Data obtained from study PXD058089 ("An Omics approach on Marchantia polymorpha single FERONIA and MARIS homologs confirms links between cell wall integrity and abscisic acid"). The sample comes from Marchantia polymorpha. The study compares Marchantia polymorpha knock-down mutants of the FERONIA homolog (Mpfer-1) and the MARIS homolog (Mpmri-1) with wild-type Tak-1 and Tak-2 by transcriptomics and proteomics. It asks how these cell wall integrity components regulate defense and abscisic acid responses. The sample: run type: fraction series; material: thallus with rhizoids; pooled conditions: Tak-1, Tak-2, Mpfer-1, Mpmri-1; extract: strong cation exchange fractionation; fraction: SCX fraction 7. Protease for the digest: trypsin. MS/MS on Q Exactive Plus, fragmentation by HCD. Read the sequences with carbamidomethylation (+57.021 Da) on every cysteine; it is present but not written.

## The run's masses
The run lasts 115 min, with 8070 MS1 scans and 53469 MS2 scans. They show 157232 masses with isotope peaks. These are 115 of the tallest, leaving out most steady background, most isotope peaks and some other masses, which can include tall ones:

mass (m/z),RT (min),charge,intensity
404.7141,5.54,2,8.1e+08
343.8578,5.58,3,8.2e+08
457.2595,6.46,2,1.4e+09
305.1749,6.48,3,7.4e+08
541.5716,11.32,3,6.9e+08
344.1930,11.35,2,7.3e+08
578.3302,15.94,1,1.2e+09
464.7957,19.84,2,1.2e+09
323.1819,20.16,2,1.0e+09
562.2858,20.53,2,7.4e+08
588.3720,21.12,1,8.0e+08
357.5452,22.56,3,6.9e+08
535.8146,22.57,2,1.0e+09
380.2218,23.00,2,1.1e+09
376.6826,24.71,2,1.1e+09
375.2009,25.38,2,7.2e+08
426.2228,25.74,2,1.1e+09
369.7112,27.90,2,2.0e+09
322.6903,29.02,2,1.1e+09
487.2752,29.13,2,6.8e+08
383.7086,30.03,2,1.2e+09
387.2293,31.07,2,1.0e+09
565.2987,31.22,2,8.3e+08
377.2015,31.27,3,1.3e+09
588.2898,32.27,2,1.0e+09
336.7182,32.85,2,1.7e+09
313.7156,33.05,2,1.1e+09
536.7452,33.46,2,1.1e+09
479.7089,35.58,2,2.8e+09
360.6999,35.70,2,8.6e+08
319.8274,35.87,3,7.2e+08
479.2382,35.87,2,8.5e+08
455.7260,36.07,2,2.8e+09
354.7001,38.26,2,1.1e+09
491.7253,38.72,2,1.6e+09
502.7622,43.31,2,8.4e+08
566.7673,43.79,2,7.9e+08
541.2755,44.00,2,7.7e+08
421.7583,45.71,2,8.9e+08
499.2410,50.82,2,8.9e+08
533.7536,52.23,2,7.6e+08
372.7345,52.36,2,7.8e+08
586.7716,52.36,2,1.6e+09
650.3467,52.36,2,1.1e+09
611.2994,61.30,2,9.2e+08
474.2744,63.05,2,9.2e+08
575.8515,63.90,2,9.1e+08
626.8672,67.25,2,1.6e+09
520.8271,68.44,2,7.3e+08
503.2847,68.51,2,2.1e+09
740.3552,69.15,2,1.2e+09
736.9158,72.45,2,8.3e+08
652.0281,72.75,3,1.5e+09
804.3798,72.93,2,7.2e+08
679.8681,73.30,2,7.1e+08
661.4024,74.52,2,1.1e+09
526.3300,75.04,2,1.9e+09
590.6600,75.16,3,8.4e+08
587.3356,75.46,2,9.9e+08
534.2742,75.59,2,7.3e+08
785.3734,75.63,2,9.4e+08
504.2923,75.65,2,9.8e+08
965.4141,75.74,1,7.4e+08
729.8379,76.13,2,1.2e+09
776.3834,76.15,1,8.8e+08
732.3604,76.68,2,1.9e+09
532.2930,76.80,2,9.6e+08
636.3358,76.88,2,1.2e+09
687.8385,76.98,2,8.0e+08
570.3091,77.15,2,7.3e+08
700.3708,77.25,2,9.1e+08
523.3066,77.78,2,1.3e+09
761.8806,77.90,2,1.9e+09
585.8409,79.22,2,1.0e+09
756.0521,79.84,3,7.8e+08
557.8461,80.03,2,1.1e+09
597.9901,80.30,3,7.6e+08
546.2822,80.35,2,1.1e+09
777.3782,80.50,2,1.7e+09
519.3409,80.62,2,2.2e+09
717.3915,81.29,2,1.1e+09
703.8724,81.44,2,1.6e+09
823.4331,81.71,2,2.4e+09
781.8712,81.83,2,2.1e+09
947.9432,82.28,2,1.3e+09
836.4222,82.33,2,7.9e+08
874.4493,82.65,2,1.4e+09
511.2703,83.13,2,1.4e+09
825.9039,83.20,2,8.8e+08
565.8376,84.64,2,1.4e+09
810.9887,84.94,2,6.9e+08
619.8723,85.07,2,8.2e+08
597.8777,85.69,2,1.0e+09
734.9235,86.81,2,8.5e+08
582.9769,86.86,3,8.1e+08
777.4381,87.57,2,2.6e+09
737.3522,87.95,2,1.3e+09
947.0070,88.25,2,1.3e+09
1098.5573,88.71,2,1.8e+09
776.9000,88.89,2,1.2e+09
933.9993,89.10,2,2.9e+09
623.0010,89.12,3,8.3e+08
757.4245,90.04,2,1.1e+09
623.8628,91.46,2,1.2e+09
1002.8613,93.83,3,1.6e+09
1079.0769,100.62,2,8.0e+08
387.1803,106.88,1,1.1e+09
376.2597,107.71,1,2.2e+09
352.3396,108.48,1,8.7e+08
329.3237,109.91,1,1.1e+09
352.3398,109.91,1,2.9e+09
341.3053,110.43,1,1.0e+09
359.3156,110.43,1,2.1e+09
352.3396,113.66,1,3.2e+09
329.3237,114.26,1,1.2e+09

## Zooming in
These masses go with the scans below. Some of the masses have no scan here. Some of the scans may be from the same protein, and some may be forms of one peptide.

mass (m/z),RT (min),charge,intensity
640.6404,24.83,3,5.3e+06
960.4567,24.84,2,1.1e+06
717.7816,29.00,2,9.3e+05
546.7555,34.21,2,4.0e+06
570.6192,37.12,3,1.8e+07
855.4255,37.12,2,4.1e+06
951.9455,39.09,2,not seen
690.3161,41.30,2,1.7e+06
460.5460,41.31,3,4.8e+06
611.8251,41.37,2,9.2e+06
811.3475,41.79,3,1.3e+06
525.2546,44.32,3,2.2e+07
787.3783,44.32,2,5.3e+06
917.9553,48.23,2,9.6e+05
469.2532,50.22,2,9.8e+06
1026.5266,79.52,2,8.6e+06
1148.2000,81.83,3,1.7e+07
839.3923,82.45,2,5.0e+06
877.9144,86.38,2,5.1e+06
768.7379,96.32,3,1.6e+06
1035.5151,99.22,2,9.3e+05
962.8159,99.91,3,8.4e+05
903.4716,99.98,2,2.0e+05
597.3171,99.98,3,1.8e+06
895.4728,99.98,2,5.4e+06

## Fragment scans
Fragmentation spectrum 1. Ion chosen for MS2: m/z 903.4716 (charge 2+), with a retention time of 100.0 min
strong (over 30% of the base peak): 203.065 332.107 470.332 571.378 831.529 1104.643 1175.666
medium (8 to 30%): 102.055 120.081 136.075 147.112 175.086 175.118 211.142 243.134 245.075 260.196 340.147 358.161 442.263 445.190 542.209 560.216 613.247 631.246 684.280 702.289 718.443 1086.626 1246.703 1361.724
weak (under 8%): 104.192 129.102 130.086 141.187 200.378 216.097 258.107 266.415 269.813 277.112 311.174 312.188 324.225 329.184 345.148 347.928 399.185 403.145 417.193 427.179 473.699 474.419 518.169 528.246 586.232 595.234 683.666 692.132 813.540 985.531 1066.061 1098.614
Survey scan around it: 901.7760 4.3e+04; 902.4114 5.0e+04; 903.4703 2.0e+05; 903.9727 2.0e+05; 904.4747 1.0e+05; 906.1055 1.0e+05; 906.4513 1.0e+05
Identified fragments:
470.332 y4
1104.643 y9
332.107 b3
203.065 b2
1175.666 y10
571.378 y5
831.529 y7
718.443 y6
1361.724 y12
1246.703 y11
147.112 y1
631.246 b6
560.216 b5
211.142 internal PL
358.161 internal DEL
702.289 b7
102.055 imm E
542.209 b5-18
260.196 y2
445.190 b4
1086.626 y9-18
340.147 internal DEL-18
684.280 b7-18
245.075 internal DE
120.081 imm F
243.134 internal EL
613.247 b6-18
324.225 internal PLL
312.188 internal TPL
130.086 y1-17
258.107 internal DAA
129.102 y1-18
427.179 b4-18
417.193 a4
Proposed peptide: SDELDAAW[Oxidation]ALFTPLLK
Estimated confidence: 75%
Runners-up: -
From: Glucose-6-phosphate 1-dehydrogenase (Mp_6g01190, A0AAF6BMB3), if the peptide is right

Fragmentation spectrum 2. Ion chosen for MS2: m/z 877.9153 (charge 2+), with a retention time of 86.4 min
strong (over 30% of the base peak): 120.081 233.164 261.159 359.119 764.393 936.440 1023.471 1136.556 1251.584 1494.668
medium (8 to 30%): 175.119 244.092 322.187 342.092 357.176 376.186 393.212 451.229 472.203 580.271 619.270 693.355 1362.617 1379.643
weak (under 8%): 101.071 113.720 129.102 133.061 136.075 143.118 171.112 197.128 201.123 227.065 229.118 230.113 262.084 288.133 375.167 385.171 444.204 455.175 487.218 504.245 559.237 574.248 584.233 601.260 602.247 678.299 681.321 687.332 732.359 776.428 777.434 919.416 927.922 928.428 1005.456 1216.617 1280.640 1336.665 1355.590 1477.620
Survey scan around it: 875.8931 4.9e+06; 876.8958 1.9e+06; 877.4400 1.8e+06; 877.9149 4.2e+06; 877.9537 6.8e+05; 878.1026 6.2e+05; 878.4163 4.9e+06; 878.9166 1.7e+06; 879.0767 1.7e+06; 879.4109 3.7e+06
Identified fragments:
1023.471 y9
233.164 a2
120.081 imm F
936.440 y8
1136.556 y10
1251.584 y11
261.159 b2
359.119 internal DQD
764.393 y6
1494.668 y13
376.186 b3
244.092 internal DQ
322.187 y2
619.270 b5
580.271 y4
175.119 y1
451.229 y3
472.203 internal LDQD
693.355 y5
1379.643 y12
357.176 internal LDQ
1362.617 y12-17
229.118 internal LD
504.245 b4
602.247 b5-17
101.071 imm Q
732.359 b6
681.321 y12-18^2+
487.218 b4-17
201.123 internal LS
601.260 b5-18
1005.456 y9-18
919.416 y8-17
Proposed peptide: FLDQDLSGDALEEFR
Estimated confidence: 99%
Runners-up: -
From: non-specific serine/threonine protein kinase (MARPO_0079s0050, A0A2R6WL05)

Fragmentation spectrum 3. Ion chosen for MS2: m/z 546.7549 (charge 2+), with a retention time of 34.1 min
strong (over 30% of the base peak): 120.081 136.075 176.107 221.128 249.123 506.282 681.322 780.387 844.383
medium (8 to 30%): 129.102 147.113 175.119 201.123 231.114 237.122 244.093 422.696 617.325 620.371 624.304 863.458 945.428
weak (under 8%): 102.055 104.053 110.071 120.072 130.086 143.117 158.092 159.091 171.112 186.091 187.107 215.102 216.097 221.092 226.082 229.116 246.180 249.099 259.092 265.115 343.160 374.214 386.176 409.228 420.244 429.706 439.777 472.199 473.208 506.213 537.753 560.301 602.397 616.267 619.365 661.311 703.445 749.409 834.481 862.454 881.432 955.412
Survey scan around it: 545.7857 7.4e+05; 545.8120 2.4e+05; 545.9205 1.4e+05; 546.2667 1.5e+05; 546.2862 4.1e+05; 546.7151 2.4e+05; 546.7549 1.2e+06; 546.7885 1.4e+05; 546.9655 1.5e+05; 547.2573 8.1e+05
Identified fragments:
120.081 imm F
221.128 a2
136.075 imm Y
844.383 y8
681.322 y7
780.387 y8-64
249.123 b2
617.325 y7-64
129.102 y1-18
945.428 y9
237.122 internal TY-28
422.696 y8^2+
147.113 y1
231.114 b2-18
624.304 y6
130.086 y1-17
187.107 internal SV
881.432 y9-64
420.244 y4
537.753 parent-18^2+
560.301 y6-64
104.053 imm M
221.092 internal YG
265.115 internal TY
246.180 y2
Proposed peptide: FTYGGM[Oxidation]SSVK
Estimated confidence: 99%
Runners-up: -
From: Plastid lipid-associated protein/fibrillin conserved domain-containing protein (AXG93_2265s1010, A0A176WCU1)

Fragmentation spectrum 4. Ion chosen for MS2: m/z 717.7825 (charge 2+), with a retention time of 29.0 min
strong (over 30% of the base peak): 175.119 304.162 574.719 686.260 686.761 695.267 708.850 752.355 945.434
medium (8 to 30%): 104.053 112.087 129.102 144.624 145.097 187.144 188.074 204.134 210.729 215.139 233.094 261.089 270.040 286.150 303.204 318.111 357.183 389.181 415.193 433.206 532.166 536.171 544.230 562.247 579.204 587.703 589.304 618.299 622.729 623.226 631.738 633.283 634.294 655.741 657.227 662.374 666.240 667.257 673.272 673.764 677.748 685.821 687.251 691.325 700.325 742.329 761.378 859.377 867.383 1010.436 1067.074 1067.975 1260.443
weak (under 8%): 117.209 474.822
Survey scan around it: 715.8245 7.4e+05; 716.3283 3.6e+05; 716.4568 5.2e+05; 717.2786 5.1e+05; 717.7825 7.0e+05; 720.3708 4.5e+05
Identified fragments: no ion series assigned
Proposed peptide: no reliable match

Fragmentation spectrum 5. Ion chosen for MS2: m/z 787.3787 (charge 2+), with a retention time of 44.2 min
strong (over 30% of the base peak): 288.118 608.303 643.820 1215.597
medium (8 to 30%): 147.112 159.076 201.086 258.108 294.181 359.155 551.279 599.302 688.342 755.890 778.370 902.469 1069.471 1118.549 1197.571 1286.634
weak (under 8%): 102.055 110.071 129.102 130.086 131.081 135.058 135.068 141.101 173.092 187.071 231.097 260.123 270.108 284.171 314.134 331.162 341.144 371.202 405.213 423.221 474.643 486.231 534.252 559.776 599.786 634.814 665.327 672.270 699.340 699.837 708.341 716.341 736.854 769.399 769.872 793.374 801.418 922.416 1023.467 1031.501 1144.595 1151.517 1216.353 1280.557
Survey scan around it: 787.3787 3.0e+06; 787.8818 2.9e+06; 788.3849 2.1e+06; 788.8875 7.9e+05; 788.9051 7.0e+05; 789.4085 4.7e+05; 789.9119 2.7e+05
Identified fragments:
1215.597 y10
608.303 y10^2+
288.118 b3
643.820 y11^2+
159.076 b2
201.086 internal EA
359.155 b4
688.342 y5
1118.549 y9
258.108 internal QE
294.181 y2
902.469 y7
599.302 y10-18^2+
551.279 y4
1286.634 y11
147.112 y1
1197.571 y10-18
778.370 parent-18^2+
341.144 b4-18
1031.501 y8
187.071 internal GE
801.418 y6
129.102 y1-18
131.081 a2
708.341 y12^2+
559.776 y9^2+
102.055 imm E
736.854 y13^2+
173.092 internal EA-28
231.097 internal ET
1151.517 b11
599.786 y10-17^2+
314.134 internal PSE
665.327 internal PSETLH
260.123 a3
699.837 y12-17^2+
130.086 y1-17
270.108 b3-18
699.340 y12-18^2+
1023.467 b10
1280.557 b12
423.221 y3
534.252 y4-17
634.814 y11-18^2+
331.162 a4
405.213 y3-18
110.071 imm H
Proposed peptide: TGEAPSETLHQEFK
Estimated confidence: 99%
Runners-up: -
From: Glucose-6-phosphate 1-dehydrogenase (Mp_6g01190, A0AAF6BMB3)

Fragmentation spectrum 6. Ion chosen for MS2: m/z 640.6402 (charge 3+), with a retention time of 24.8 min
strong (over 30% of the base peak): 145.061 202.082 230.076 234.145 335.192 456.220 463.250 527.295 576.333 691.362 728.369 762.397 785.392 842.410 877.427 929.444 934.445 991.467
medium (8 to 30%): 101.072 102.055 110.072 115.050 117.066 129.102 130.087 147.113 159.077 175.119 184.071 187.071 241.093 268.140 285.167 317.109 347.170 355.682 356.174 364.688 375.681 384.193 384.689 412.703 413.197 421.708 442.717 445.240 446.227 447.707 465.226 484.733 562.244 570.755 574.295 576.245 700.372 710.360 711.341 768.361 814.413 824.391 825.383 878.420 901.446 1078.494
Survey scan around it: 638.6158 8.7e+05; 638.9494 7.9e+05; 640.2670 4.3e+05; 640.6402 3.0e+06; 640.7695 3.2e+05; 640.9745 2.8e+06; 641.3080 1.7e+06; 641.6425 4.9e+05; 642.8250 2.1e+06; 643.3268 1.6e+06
Identified fragments:
842.410 b8
691.362 y6
991.467 y10
762.397 y7
335.192 y3
934.445 y9
576.333 y5
785.392 b7
877.427 y8
234.145 y2
145.061 internal SG
463.250 y4
728.369 b6
929.444 b9
202.082 internal NS
456.220 b9-18^2+
527.295 b4
230.076 internal GGD
184.071 internal NS-18
147.113 y1
129.102 y1-18
384.689 b7-17^2+
384.193 b7-18^2+
412.703 b8-18^2+
285.167 b2
355.682 b6-18^2+
446.227 y4-17
268.140 b2-17
825.383 b8-17
570.755 b12-18^2+
901.446 a9
421.708 b8^2+
814.413 a8
700.372 a6
115.050 internal GG
413.197 b8-17^2+
317.109 internal SGGD
356.174 b6-17^2+
101.072 a1
364.688 b6^2+
117.066 internal SG-28
445.240 y4-18
465.226 b9^2+
1078.494 y11
130.087 y1-17
159.077 internal DA-28
768.361 b7-17
710.360 b6-18
711.341 b6-17
484.733 b10-18^2+
187.071 internal DA
102.055 imm E
Proposed peptide: QRLENSGGSGGDADLQTSK
Estimated confidence: 99%
Runners-up: -
From: non-specific serine/threonine protein kinase (MARPO_0079s0050, A0A2R6WL05)

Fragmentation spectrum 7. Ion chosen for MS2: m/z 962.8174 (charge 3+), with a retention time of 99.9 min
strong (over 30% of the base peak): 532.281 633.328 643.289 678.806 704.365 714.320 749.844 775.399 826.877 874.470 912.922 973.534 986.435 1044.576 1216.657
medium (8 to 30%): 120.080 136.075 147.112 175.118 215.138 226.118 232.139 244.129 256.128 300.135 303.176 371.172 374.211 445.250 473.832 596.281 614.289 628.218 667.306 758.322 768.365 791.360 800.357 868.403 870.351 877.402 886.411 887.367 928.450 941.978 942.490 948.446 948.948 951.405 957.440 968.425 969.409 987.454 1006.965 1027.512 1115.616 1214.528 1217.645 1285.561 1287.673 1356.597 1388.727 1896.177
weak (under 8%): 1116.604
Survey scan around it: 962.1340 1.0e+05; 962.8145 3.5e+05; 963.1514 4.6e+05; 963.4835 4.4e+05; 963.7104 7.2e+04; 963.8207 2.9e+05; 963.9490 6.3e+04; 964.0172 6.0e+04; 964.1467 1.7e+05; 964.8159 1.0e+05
Identified fragments:
874.470 y10
704.365 y8
775.399 y9
986.435 b10
1044.576 y12
973.534 y11
633.328 y7
532.281 y6
1216.657 y14
1115.616 y13
374.211 y4
303.176 y3
445.250 y5
969.409 b10-17
232.139 y2
887.367 b9
628.218 b7-17
1388.727 y16
968.425 b10-18
942.490 y22-17^2+
1285.561 b13
300.135 internal PMA
758.322 b8
870.351 b9-17
1356.597 b14
175.118 y1
371.172 internal PMAA
941.978 y22-18^2+
1214.528 b12
244.129 a3
Proposed peptide: VDGSDGNLEVPMAAAATATAAVVAATSAAAGR
Estimated confidence: 99%
Runners-up: -
From: non-specific serine/threonine protein kinase (MARPO_0079s0050, A0A2R6WL05)

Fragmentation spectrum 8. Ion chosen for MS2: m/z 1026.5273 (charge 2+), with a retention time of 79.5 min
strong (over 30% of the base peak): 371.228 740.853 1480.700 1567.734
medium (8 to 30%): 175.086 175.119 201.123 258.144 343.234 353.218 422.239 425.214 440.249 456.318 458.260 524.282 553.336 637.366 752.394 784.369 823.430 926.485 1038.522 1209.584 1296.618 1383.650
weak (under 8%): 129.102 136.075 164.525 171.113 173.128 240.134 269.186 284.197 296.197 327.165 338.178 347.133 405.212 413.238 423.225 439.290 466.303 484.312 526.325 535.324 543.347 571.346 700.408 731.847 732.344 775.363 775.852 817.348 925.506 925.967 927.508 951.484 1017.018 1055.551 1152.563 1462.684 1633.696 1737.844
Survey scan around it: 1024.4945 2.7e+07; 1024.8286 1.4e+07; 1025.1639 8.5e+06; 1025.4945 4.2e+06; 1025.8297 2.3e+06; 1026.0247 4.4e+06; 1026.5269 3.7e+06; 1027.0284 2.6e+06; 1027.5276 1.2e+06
Identified fragments:
1480.700 y14
740.853 y14^2+
1567.734 y15
371.228 b4
425.214 y3
784.369 y15^2+
258.144 internal SLG
524.282 y4
353.218 b4-18
637.366 y5
1209.584 y11
1296.618 y12
343.234 a4
201.123 b2
175.119 y1
1038.522 y9
456.318 a5
823.430 y7
1383.650 y13
752.394 y6
553.336 b6-18
925.967 y18^2+
571.346 b6
951.484 y8
296.197 b3-18
543.347 a6
1152.563 y10
338.178 y2
775.363 y15-18^2+
484.312 b5
775.852 y15-17^2+
1462.684 y14-18
732.344 y14-17^2+
1737.844 y17
171.113 internal LG
284.197 internal LGL
1017.018 parent-18^2+
173.128 a2
240.134 internal SLG-18
731.847 y14-18^2+
136.075 imm Y
466.303 b5-18
Proposed peptide: ISLGLSPSSGNSQADIVSYR with an M+1 precursor
Estimated confidence: 99%
Runners-up: -
From: non-specific serine/threonine protein kinase (MARPO_0079s0050, A0A2R6WL05)

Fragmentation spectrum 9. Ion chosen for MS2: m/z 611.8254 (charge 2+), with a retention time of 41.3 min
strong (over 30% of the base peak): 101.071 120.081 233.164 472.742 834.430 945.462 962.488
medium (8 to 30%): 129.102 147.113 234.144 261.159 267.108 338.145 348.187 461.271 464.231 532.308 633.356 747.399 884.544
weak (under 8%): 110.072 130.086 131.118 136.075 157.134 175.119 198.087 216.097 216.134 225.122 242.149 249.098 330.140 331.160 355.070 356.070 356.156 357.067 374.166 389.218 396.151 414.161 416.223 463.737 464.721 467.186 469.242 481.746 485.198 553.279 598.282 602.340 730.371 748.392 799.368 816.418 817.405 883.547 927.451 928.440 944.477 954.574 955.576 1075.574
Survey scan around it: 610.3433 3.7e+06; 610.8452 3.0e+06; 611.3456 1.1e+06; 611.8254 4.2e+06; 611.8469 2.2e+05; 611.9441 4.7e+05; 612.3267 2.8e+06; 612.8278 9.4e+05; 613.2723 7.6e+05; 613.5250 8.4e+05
Identified fragments:
233.164 a2
120.081 imm F
834.430 y8
962.488 y9
472.742 y9-18^2+
101.071 imm Q
945.462 y9-17
261.159 b2
348.187 y3
461.271 y4
532.308 y5
747.399 y7
633.356 y6
234.144 y2
147.113 y1
129.102 y1-18
242.149 internal LQ
944.477 y9-18
817.405 y8-17
389.218 b3
331.160 y3-17
216.097 internal QS
816.418 y8-18
1075.574 y10
481.746 y9^2+
130.086 y1-17
374.166 internal SNTA
730.371 y7-17
216.134 y2-18
198.087 internal QS-18
330.140 internal QSN
Proposed peptide: FLQSNTALNSK
Estimated confidence: 99%
Runners-up: -
From: Glutamine amidotransferase domain-containing protein (Mp_1g04490, A0AAF6ALG9)

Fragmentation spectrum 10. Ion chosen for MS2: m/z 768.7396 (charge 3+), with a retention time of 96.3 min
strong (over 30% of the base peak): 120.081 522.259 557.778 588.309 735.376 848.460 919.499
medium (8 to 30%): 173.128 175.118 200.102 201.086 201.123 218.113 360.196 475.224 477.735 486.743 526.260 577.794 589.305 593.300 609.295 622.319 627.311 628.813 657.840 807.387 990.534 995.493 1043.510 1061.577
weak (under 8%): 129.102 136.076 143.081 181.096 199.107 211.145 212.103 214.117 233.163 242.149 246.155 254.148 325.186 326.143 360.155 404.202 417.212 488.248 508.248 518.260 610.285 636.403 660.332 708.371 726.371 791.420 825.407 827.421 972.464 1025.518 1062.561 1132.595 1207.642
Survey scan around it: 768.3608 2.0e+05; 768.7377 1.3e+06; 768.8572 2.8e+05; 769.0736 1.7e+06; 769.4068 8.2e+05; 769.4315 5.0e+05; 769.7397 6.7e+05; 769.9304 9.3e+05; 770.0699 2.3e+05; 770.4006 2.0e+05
Identified fragments:
735.376 y6
120.081 imm F
848.460 y7
588.309 y5
919.499 y8
173.128 a2
990.534 y9
475.224 y4
526.260 b5
360.196 y3
201.123 b2
627.311 internal PNNSIT
1061.577 y10
175.118 y1
995.493 y19-17^2+
214.117 internal AAA
326.143 internal PNN
199.107 internal TP
508.248 b5-18
143.081 internal AA
417.212 internal PTFA
181.096 internal TP-18
488.248 internal PTFAA
726.371 b7
246.155 y2
708.371 b7-18
827.421 b8
212.103 internal PN
1025.518 b10
Proposed peptide: TVPNNSITPTFAAAALFIDNAR
Estimated confidence: 99%
Runners-up: -
From: Glucose-6-phosphate 1-dehydrogenase (Mp_6g01190, A0AAF6BMB3)

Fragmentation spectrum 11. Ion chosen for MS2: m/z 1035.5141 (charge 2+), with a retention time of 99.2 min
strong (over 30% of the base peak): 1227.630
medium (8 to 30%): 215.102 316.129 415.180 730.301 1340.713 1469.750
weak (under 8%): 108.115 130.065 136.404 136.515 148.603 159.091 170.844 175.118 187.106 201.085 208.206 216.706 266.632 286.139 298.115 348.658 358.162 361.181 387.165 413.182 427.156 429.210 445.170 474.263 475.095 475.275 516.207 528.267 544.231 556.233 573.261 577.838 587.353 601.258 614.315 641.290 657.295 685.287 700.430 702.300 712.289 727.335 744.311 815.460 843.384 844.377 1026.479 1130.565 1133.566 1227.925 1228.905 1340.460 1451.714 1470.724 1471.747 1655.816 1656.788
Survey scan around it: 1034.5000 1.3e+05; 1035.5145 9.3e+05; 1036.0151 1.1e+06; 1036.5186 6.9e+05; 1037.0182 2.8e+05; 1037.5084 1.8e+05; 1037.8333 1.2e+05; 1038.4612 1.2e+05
Identified fragments:
1227.630 y10
730.301 b6
1340.713 y11
415.180 b4
316.129 internal EW
215.102 b2
1469.750 y12
601.258 b5
361.181 y3
286.139 b3
843.384 b7
201.085 internal AE
175.118 y1
614.315 y10^2+
700.430 y6
516.207 internal AEWE
445.170 internal EWE
1655.816 y13
159.091 imm W
387.165 internal AEW
474.263 y4
429.210 internal WEI
187.106 a2
712.289 b6-18
427.156 internal EWE-18
573.261 a5
1130.565 y9
815.460 y7
298.115 internal EW-18
587.353 y5
641.290 internal PWEDI
413.182 internal PWE
Proposed peptide: DVAEWEIPWEDIIIGER
Estimated confidence: 99%
Runners-up: -
From: non-specific serine/threonine protein kinase (MARPO_0079s0050, A0A2R6WL05)

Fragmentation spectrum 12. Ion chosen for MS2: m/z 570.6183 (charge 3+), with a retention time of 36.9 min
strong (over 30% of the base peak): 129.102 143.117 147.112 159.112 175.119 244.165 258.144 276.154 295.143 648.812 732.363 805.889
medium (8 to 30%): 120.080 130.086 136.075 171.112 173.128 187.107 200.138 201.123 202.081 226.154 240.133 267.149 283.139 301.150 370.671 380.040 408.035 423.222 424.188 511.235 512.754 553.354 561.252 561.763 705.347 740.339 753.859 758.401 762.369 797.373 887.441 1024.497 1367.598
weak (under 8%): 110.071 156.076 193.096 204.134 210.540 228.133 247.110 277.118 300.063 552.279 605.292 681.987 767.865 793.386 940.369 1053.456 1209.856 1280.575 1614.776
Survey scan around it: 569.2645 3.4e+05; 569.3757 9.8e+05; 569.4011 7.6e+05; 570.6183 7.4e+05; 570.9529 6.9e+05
Identified fragments:
244.165 y2
805.889 y16^2+
129.102 y1-18
648.812 y13^2+
159.112 a2
147.112 y1
187.107 b2
762.369 y15^2+
301.150 b3
511.235 b10-18^2+
226.154 y2-18
705.347 y14^2+
797.373 y16-17^2+
758.401 y8
887.441 y9
283.139 b3-18
130.086 y1-17
512.754 y10^2+
1024.497 y10
753.859 y15-17^2+
110.071 imm H
605.292 y12^2+
Proposed peptide: VSNLSANHESGEAGLPK
Estimated confidence: 99%
Runners-up: -
From: non-specific serine/threonine protein kinase (MARPO_0079s0050, A0A2R6WL05)

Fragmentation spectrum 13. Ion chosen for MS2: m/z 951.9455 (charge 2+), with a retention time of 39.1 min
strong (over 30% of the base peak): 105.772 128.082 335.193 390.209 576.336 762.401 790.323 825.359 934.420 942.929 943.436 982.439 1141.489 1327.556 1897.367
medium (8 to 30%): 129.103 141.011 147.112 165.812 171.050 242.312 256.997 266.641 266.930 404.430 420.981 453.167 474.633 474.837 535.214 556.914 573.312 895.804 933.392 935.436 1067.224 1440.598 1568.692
Against scan 6, the neutral mass is about 17.02 Da lighter. Shared peaks include scan 6's y1, y3, y5 and y7.
Identified fragments:
943.436 parent-17^2+
1327.556 b14
335.193 y3
1141.489 b12
942.929 parent-18^2+
762.401 y7
576.336 y5
1568.692 b16
147.112 y1
129.103 y1-18
Proposed peptide: [Gln->pyro-Glu]-QRLENSGGSGGDADLQTSK
Estimated confidence: 60%
Runners-up: -
From: non-specific serine/threonine protein kinase (MARPO_0079s0050, A0A2R6WL05), if the peptide is right

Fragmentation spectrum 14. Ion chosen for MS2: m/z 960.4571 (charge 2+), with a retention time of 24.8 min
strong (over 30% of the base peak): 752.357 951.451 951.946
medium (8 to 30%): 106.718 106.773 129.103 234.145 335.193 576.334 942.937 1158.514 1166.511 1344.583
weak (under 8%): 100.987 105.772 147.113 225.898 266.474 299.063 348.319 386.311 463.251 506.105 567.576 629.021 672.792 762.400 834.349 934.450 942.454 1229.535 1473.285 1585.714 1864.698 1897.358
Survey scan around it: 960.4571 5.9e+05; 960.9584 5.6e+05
Same neutral mass as scan 6, at another charge and at about the same time. Shared peaks include that scan's y1, y2, y3, y4, y5, y7 and y9.
Identified fragments:
951.946 parent-17^2+
951.451 parent-18^2+
576.334 y5
1344.583 b14
335.193 y3
1158.514 b12
234.145 y2
129.103 y1-18
762.400 y7
1585.714 b16
672.792 b14^2+
147.113 y1
463.251 y4
934.450 y9
Proposed peptide: QRLENSGGSGGDADLQTSK
Estimated confidence: 90%
Runners-up: -
From: non-specific serine/threonine protein kinase (MARPO_0079s0050, A0A2R6WL05)

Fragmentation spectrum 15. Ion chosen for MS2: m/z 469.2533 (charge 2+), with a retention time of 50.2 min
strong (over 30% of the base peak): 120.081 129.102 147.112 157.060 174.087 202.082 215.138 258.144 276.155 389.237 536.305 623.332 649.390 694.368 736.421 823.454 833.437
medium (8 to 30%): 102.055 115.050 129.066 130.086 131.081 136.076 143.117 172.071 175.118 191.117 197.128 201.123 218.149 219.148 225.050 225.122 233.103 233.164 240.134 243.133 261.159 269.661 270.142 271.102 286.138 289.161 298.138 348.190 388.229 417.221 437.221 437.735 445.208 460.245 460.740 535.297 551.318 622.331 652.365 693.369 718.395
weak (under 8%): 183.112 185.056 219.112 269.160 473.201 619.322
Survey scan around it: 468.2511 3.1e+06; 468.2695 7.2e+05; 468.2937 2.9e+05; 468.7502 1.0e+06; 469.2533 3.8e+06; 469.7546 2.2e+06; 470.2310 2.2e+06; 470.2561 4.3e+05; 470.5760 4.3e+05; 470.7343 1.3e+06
Identified fragments:
536.305 y4
120.081 imm F
736.421 y6
389.237 y3
174.087 a2
147.112 y1
649.390 y5
202.082 b2
215.138 internal LE-28
276.155 y2
258.144 y2-18
129.102 y1-18
823.454 y7
130.086 y1-17
261.159 internal LF
243.133 internal LE
348.190 internal SLF
201.123 internal SL
233.164 internal LF-28
460.245 parent-18^2+
102.055 imm E
271.102 b3-18
460.740 parent-17^2+
225.122 internal LE-18
183.112 internal SL-18
185.056 b2-17
Proposed peptide: NSSLFLEK
Estimated confidence: 99%
Runners-up: -
From: Glutamine amidotransferase domain-containing protein (Mp_1g04490, A0AAF6ALG9)

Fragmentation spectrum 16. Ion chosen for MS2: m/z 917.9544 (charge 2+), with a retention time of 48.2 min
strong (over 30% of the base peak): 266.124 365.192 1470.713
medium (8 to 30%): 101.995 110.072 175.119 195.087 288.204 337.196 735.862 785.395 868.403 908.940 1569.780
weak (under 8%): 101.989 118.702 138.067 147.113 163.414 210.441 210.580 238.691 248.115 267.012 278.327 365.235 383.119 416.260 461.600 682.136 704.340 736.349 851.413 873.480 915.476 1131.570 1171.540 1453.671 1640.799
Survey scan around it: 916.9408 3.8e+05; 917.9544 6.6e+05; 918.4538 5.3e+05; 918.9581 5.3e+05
Identified fragments:
1470.713 y13
365.192 b4
266.124 b3
175.119 y1
908.940 parent-18^2+
337.196 a4
110.072 imm H
195.087 b2
735.862 y13^2+
1569.780 y14
785.395 y14^2+
416.260 y4
248.115 b3-18
1131.570 y10
704.340 b7
Proposed peptide: HGAVPNQSEQELELGAR
Estimated confidence: 90%
Runners-up: -
From: Glutamine amidotransferase domain-containing protein (Mp_1g04490, A0AAF6ALG9)

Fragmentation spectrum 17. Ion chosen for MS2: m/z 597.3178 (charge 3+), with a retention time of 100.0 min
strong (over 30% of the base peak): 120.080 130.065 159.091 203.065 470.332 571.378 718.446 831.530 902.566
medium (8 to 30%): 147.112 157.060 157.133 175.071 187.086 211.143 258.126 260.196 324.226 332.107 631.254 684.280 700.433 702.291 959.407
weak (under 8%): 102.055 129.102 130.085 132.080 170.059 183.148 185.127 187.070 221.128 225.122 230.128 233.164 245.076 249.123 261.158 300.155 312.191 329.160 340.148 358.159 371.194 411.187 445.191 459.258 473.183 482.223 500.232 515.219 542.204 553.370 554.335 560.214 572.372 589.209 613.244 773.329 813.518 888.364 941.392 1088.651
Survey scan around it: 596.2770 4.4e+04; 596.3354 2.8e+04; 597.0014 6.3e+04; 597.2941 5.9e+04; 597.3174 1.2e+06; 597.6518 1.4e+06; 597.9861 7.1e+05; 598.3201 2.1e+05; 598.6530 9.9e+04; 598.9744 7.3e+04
Identified fragments:
159.091 imm W
470.332 y4
718.446 y6
831.530 y7
571.378 y5
902.566 y8
120.080 imm F
203.065 b2
702.291 b7
332.107 b3
175.071 a2
260.196 y2
211.143 internal PL
157.133 internal AL-28
324.226 internal PLL
959.407 b9
147.112 y1
700.433 y6-18
631.254 b6
684.280 b7-18
445.191 b4
233.164 internal LF-28
560.214 b5
888.364 b8
358.159 internal DEL
553.370 y5-18
245.076 internal DE
329.160 internal AAW
1088.651 y9
613.244 b6-18
340.148 internal DEL-18
542.204 b5-18
130.085 y1-17
312.191 internal TPL
249.123 internal FT
183.148 internal PL-28
102.055 imm E
300.155 internal LDA
185.127 internal AL
221.128 internal FT-28
187.070 internal DA
813.518 y7-18
129.102 y1-18
459.258 internal LFTP
261.158 internal LF
941.392 b9-18
371.194 internal LDAA
473.183 internal DELD
Proposed peptide: SDELDAAWALFTPLLK
Estimated confidence: 99%
Runners-up: -
From: Glucose-6-phosphate 1-dehydrogenase (Mp_6g01190, A0AAF6BMB3)

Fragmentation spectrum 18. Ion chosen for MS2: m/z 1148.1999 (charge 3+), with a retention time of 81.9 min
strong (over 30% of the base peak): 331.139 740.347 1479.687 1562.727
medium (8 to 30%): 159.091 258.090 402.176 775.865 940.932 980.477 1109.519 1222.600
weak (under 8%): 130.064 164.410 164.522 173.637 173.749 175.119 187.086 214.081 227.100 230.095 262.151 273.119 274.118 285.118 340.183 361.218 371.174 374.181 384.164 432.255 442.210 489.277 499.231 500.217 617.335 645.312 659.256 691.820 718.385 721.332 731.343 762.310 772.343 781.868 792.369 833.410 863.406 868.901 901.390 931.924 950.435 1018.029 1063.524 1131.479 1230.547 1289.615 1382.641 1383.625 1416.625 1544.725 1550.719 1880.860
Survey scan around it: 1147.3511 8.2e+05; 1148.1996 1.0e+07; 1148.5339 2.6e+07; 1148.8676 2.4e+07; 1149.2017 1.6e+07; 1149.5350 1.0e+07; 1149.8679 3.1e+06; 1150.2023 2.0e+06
Identified fragments:
262.151 y2
1289.615 b14
721.332 b8
1550.719 b17
175.119 y1
Proposed peptide: MASSASSVISPASISSSLLYSDSNGKPCSFCSR with an M+2 precursor
Estimated confidence: 30%
Runners-up: VPPDGSMGM[Oxidation]AGPPGGFRPGGQSRNAGLMGMPPGMR with an M+2 precursor (15%)
Another sequence also explains some of the peaks.
From: Plastid lipid-associated protein/fibrillin conserved domain-containing protein (AXG93_2265s1010, A0A176WCU1), if the peptide is right

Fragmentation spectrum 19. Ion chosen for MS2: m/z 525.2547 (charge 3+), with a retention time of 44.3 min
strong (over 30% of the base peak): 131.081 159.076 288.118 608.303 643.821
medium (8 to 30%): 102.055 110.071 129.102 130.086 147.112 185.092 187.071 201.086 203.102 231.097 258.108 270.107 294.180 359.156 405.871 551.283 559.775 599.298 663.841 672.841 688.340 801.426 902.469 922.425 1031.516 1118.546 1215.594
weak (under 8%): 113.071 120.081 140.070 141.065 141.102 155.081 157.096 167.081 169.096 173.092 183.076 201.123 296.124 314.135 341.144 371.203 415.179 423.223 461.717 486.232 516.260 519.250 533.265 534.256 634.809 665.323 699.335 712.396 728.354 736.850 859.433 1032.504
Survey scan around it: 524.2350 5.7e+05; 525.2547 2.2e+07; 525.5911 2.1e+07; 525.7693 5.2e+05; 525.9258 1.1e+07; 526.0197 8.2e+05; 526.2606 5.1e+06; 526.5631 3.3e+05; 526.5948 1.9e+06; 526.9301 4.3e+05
The same neutral mass as scan 5, at another charge and at about the same time. Shared peaks include scan 5's y7, y8, y9, y9^2+, y10, y10^2+, y11^2+ and y13^2+.
Identified fragments:
608.303 y10^2+
159.076 b2
288.118 b3
131.081 a2
643.821 y11^2+
187.071 internal GE
1118.546 y9
294.180 y2
102.055 imm E
688.340 y5
129.102 y1-18
203.102 internal ET-28
147.112 y1
559.775 y9^2+
902.469 y7
185.092 internal PS
599.298 y10-18^2+
551.283 y4
801.426 y6
258.108 internal QE
201.086 internal EA
1031.516 y8
1215.594 y10
231.097 internal ET
130.086 y1-17
110.071 imm H
359.156 b4
270.107 b3-18
736.850 y13^2+
157.096 internal PS-28
314.135 internal PSE
296.124 internal PSE-18
699.335 y12-18^2+
173.092 internal EA-28
141.102 internal AP-28
141.065 b2-18
665.323 internal PSETLH
415.179 internal PSET
519.250 parent-18^3+
120.081 imm F
516.260 y8^2+
341.144 b4-18
169.096 internal AP
534.256 y4-17
183.076 internal EA-18
423.223 y3
167.081 internal PS-18
634.809 y11-18^2+
533.265 y4-18
Proposed peptide: TGEAPSETLHQEFK
Estimated confidence: 99%
Runners-up: -
From: Glucose-6-phosphate 1-dehydrogenase (Mp_6g01190, A0AAF6BMB3)

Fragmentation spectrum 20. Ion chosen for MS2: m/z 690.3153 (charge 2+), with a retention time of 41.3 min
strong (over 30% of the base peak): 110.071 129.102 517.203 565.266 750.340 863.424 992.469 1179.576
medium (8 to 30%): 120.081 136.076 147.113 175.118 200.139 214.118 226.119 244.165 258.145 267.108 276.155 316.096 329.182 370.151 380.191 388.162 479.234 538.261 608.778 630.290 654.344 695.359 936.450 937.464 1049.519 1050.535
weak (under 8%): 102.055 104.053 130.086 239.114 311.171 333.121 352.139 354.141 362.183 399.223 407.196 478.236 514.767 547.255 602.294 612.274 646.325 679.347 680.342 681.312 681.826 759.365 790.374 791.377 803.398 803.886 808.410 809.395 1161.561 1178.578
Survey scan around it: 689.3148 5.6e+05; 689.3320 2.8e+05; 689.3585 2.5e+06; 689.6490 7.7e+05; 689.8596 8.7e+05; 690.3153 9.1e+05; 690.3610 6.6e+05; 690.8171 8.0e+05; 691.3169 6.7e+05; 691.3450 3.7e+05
Identified fragments:
750.340 y6
565.266 y9^2+
517.203 b4
110.071 imm H
992.469 y8
863.424 y7
538.261 y4
388.162 b3
630.290 b5
267.108 internal HE
175.118 y1
370.151 b3-18
380.191 internal HEI
608.778 y10^2+
136.076 imm Y
354.141 internal SHE
102.055 imm E
602.294 a5
681.312 parent-18^2+
612.274 b5-18
239.114 internal HE-28
362.183 internal HEI-18
Proposed peptide: YSHEIPDAYER
Estimated confidence: 99%
Runners-up: -
From: Glucose-6-phosphate 1-dehydrogenase (Mp_6g01190, A0AAF6BMB3)

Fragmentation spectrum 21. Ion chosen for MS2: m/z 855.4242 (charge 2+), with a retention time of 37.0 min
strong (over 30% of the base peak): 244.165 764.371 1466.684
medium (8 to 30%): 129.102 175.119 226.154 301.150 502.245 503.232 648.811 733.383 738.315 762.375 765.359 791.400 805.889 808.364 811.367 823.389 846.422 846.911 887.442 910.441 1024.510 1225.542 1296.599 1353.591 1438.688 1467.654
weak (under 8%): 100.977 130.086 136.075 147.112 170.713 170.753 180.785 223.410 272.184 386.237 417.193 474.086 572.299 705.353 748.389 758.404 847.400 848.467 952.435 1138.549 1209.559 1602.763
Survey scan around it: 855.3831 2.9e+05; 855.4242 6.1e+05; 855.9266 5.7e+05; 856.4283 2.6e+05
Same neutral mass as scan 12, at another charge and at about the same time. Shared peaks include that scan's y2, y8, y9, y10, y13^2+, y14^2+, y15^2+ and y16^2+.
Identified fragments:
244.165 y2
1466.684 b15
846.911 parent-17^2+
1353.591 b14
226.154 y2-18
301.150 b3
1225.542 b12
805.889 y16^2+
1024.510 y10
1438.688 a15
129.102 y1-18
762.375 y15^2+
846.422 parent-18^2+
887.442 y9
648.811 y13^2+
1138.549 y11
705.353 y14^2+
758.404 y8
952.435 b9
147.112 y1
572.299 b6
130.086 y1-17
Proposed peptide: VSNLSANHESGEAGLPK
Estimated confidence: 99%
Runners-up: -
From: non-specific serine/threonine protein kinase (MARPO_0079s0050, A0A2R6WL05)

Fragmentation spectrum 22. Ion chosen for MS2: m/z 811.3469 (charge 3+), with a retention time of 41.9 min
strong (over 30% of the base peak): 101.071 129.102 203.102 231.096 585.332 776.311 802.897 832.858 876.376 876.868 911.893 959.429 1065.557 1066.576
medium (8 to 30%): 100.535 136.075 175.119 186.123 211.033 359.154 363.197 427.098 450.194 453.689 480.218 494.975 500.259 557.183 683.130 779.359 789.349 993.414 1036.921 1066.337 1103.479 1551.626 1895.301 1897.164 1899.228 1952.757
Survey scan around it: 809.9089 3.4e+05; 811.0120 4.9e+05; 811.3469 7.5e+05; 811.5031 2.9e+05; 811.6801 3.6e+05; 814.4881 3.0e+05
Identified fragments:
959.429 y9
776.311 y16^2+
203.102 a2
911.893 y19^2+
832.858 y17^2+
101.071 imm Q
231.096 b2
876.376 y18^2+
480.218 y9^2+
500.259 y4
1103.479 y11
359.154 b3
1036.921 y21^2+
993.414 y20^2+
136.075 imm Y
175.119 y1
1551.626 y16
363.197 y3
450.194 internal QSYA
Proposed peptide: TEQSYASIGGSSCGSPSGSMHSTR with an M+1 precursor
Estimated confidence: 99%
Runners-up: -
From: non-specific serine/threonine protein kinase (MARPO_0079s0050, A0A2R6WL05)

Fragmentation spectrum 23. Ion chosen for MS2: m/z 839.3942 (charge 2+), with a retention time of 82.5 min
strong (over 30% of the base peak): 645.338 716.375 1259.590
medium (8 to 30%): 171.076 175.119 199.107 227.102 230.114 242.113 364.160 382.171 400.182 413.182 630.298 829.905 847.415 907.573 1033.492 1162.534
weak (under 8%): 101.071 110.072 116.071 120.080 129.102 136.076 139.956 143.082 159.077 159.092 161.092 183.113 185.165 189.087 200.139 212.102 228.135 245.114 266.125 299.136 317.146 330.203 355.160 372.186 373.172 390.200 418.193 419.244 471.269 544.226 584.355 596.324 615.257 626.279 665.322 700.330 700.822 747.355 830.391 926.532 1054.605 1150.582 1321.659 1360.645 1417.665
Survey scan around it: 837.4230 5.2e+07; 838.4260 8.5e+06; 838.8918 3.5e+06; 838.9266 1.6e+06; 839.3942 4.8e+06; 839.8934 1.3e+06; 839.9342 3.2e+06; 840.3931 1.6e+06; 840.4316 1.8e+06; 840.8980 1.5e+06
Identified fragments:
1259.590 y10
645.338 y5
716.375 y6
1033.492 y8
847.415 y7
630.298 y10^2+
227.102 internal PE
400.182 b5-18
171.076 b2-18
242.113 b3-18
175.119 y1
230.114 internal TAG
199.107 internal TP
413.182 internal PEW
1162.534 y9
189.087 b2
418.193 b5
317.146 b4
212.102 internal TAG-18
159.092 imm W
1417.665 y12
700.330 y12-18^2+
299.136 b4-18
419.244 y3
159.077 internal GT
615.257 internal PEWMA
700.822 y12-17^2+
1360.645 y11
161.092 a2
390.200 a5
544.226 internal PEWM
626.279 b7-18
Proposed peptide: STAGTPEWMAPEMLR with an M+1 precursor
Estimated confidence: 99%
Runners-up: -
From: non-specific serine/threonine protein kinase (MARPO_0079s0050, A0A2R6WL05)

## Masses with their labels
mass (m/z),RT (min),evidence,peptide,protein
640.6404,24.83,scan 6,QRLENSGGSGGDADLQTSK,non-specific serine/threonine protein kinase (A0A2R6WL05)
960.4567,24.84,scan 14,QRLENSGGSGGDADLQTSK,non-specific serine/threonine protein kinase (A0A2R6WL05)
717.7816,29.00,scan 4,unassigned,-
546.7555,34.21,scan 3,FTYGGM[Oxidation]SSVK,Plastid lipid-associated protein/fibrillin conserved domain-containing protein (A0A176WCU1)
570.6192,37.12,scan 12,VSNLSANHESGEAGLPK,non-specific serine/threonine protein kinase (A0A2R6WL05)
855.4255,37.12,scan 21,VSNLSANHESGEAGLPK,non-specific serine/threonine protein kinase (A0A2R6WL05)
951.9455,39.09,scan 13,[Gln->pyro-Glu]-QRLENSGGSGGDADLQTSK (uncertain),"non-specific serine/threonine protein kinase (A0A2R6WL05), if the peptide is right"
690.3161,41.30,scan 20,YSHEIPDAYER,Glucose-6-phosphate 1-dehydrogenase (A0AAF6BMB3)
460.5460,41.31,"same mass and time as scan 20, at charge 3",YSHEIPDAYER,Glucose-6-phosphate 1-dehydrogenase (A0AAF6BMB3)
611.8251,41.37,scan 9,FLQSNTALNSK,Glutamine amidotransferase domain-containing protein (A0AAF6ALG9)
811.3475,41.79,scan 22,TEQSYASIGGSSCGSPSGSMHSTR with an M+1 precursor,non-specific serine/threonine protein kinase (A0A2R6WL05)
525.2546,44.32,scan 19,TGEAPSETLHQEFK,Glucose-6-phosphate 1-dehydrogenase (A0AAF6BMB3)
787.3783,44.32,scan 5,TGEAPSETLHQEFK,Glucose-6-phosphate 1-dehydrogenase (A0AAF6BMB3)
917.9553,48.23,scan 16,HGAVPNQSEQELELGAR,Glutamine amidotransferase domain-containing protein (A0AAF6ALG9)
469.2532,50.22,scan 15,NSSLFLEK,Glutamine amidotransferase domain-containing protein (A0AAF6ALG9)
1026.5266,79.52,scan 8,ISLGLSPSSGNSQADIVSYR with an M+1 precursor,non-specific serine/threonine protein kinase (A0A2R6WL05)
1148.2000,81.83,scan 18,MASSASSVISPASISSSLLYSDSNGKPCSFCSR with an M+2 precursor (only a guess),"Plastid lipid-associated protein/fibrillin conserved domain-containing protein (A0A176WCU1), if the peptide is right"
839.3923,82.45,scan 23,STAGTPEWMAPEMLR with an M+1 precursor,non-specific serine/threonine protein kinase (A0A2R6WL05)
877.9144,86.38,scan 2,FLDQDLSGDALEEFR,non-specific serine/threonine protein kinase (A0A2R6WL05)
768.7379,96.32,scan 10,TVPNNSITPTFAAAALFIDNAR,Glucose-6-phosphate 1-dehydrogenase (A0AAF6BMB3)
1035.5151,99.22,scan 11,DVAEWEIPWEDIIIGER,non-specific serine/threonine protein kinase (A0A2R6WL05)
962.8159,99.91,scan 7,VDGSDGNLEVPMAAAATATAAVVAATSAAAGR,non-specific serine/threonine protein kinase (A0A2R6WL05)
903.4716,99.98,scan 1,SDELDAAW[Oxidation]ALFTPLLK (uncertain),"Glucose-6-phosphate 1-dehydrogenase (A0AAF6BMB3), if the peptide is right"
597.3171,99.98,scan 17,SDELDAAWALFTPLLK,Glucose-6-phosphate 1-dehydrogenase (A0AAF6BMB3)
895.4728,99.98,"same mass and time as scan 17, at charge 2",SDELDAAWALFTPLLK,Glucose-6-phosphate 1-dehydrogenase (A0AAF6BMB3)

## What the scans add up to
- Scans 2, 6, 7, 8, 11, 12, 14, 21, 22 and 23: 8 peptides of non-specific serine/threonine protein kinase (MARPO_0079s0050, A0A2R6WL05). These scans cover residues 106-124, 190-209, 279-295, 437-460, 713-744, 865-881, 905-919 and 1033-1047 of its 1180 residues. Scan 13 may belong here too.
- Scans 5, 10, 17, 19 and 20: 4 peptides of Glucose-6-phosphate 1-dehydrogenase (Mp_6g01190, A0AAF6BMB3). These scans cover residues 108-121, 432-453, 539-549 and 565-580 of its 623 residues. Scan 1 may belong here too.
- Scans 9, 15 and 16: 3 peptides of Glutamine amidotransferase domain-containing protein (Mp_1g04490, A0AAF6ALG9). These scans cover residues 375-402 and 416-423 of its 474 residues.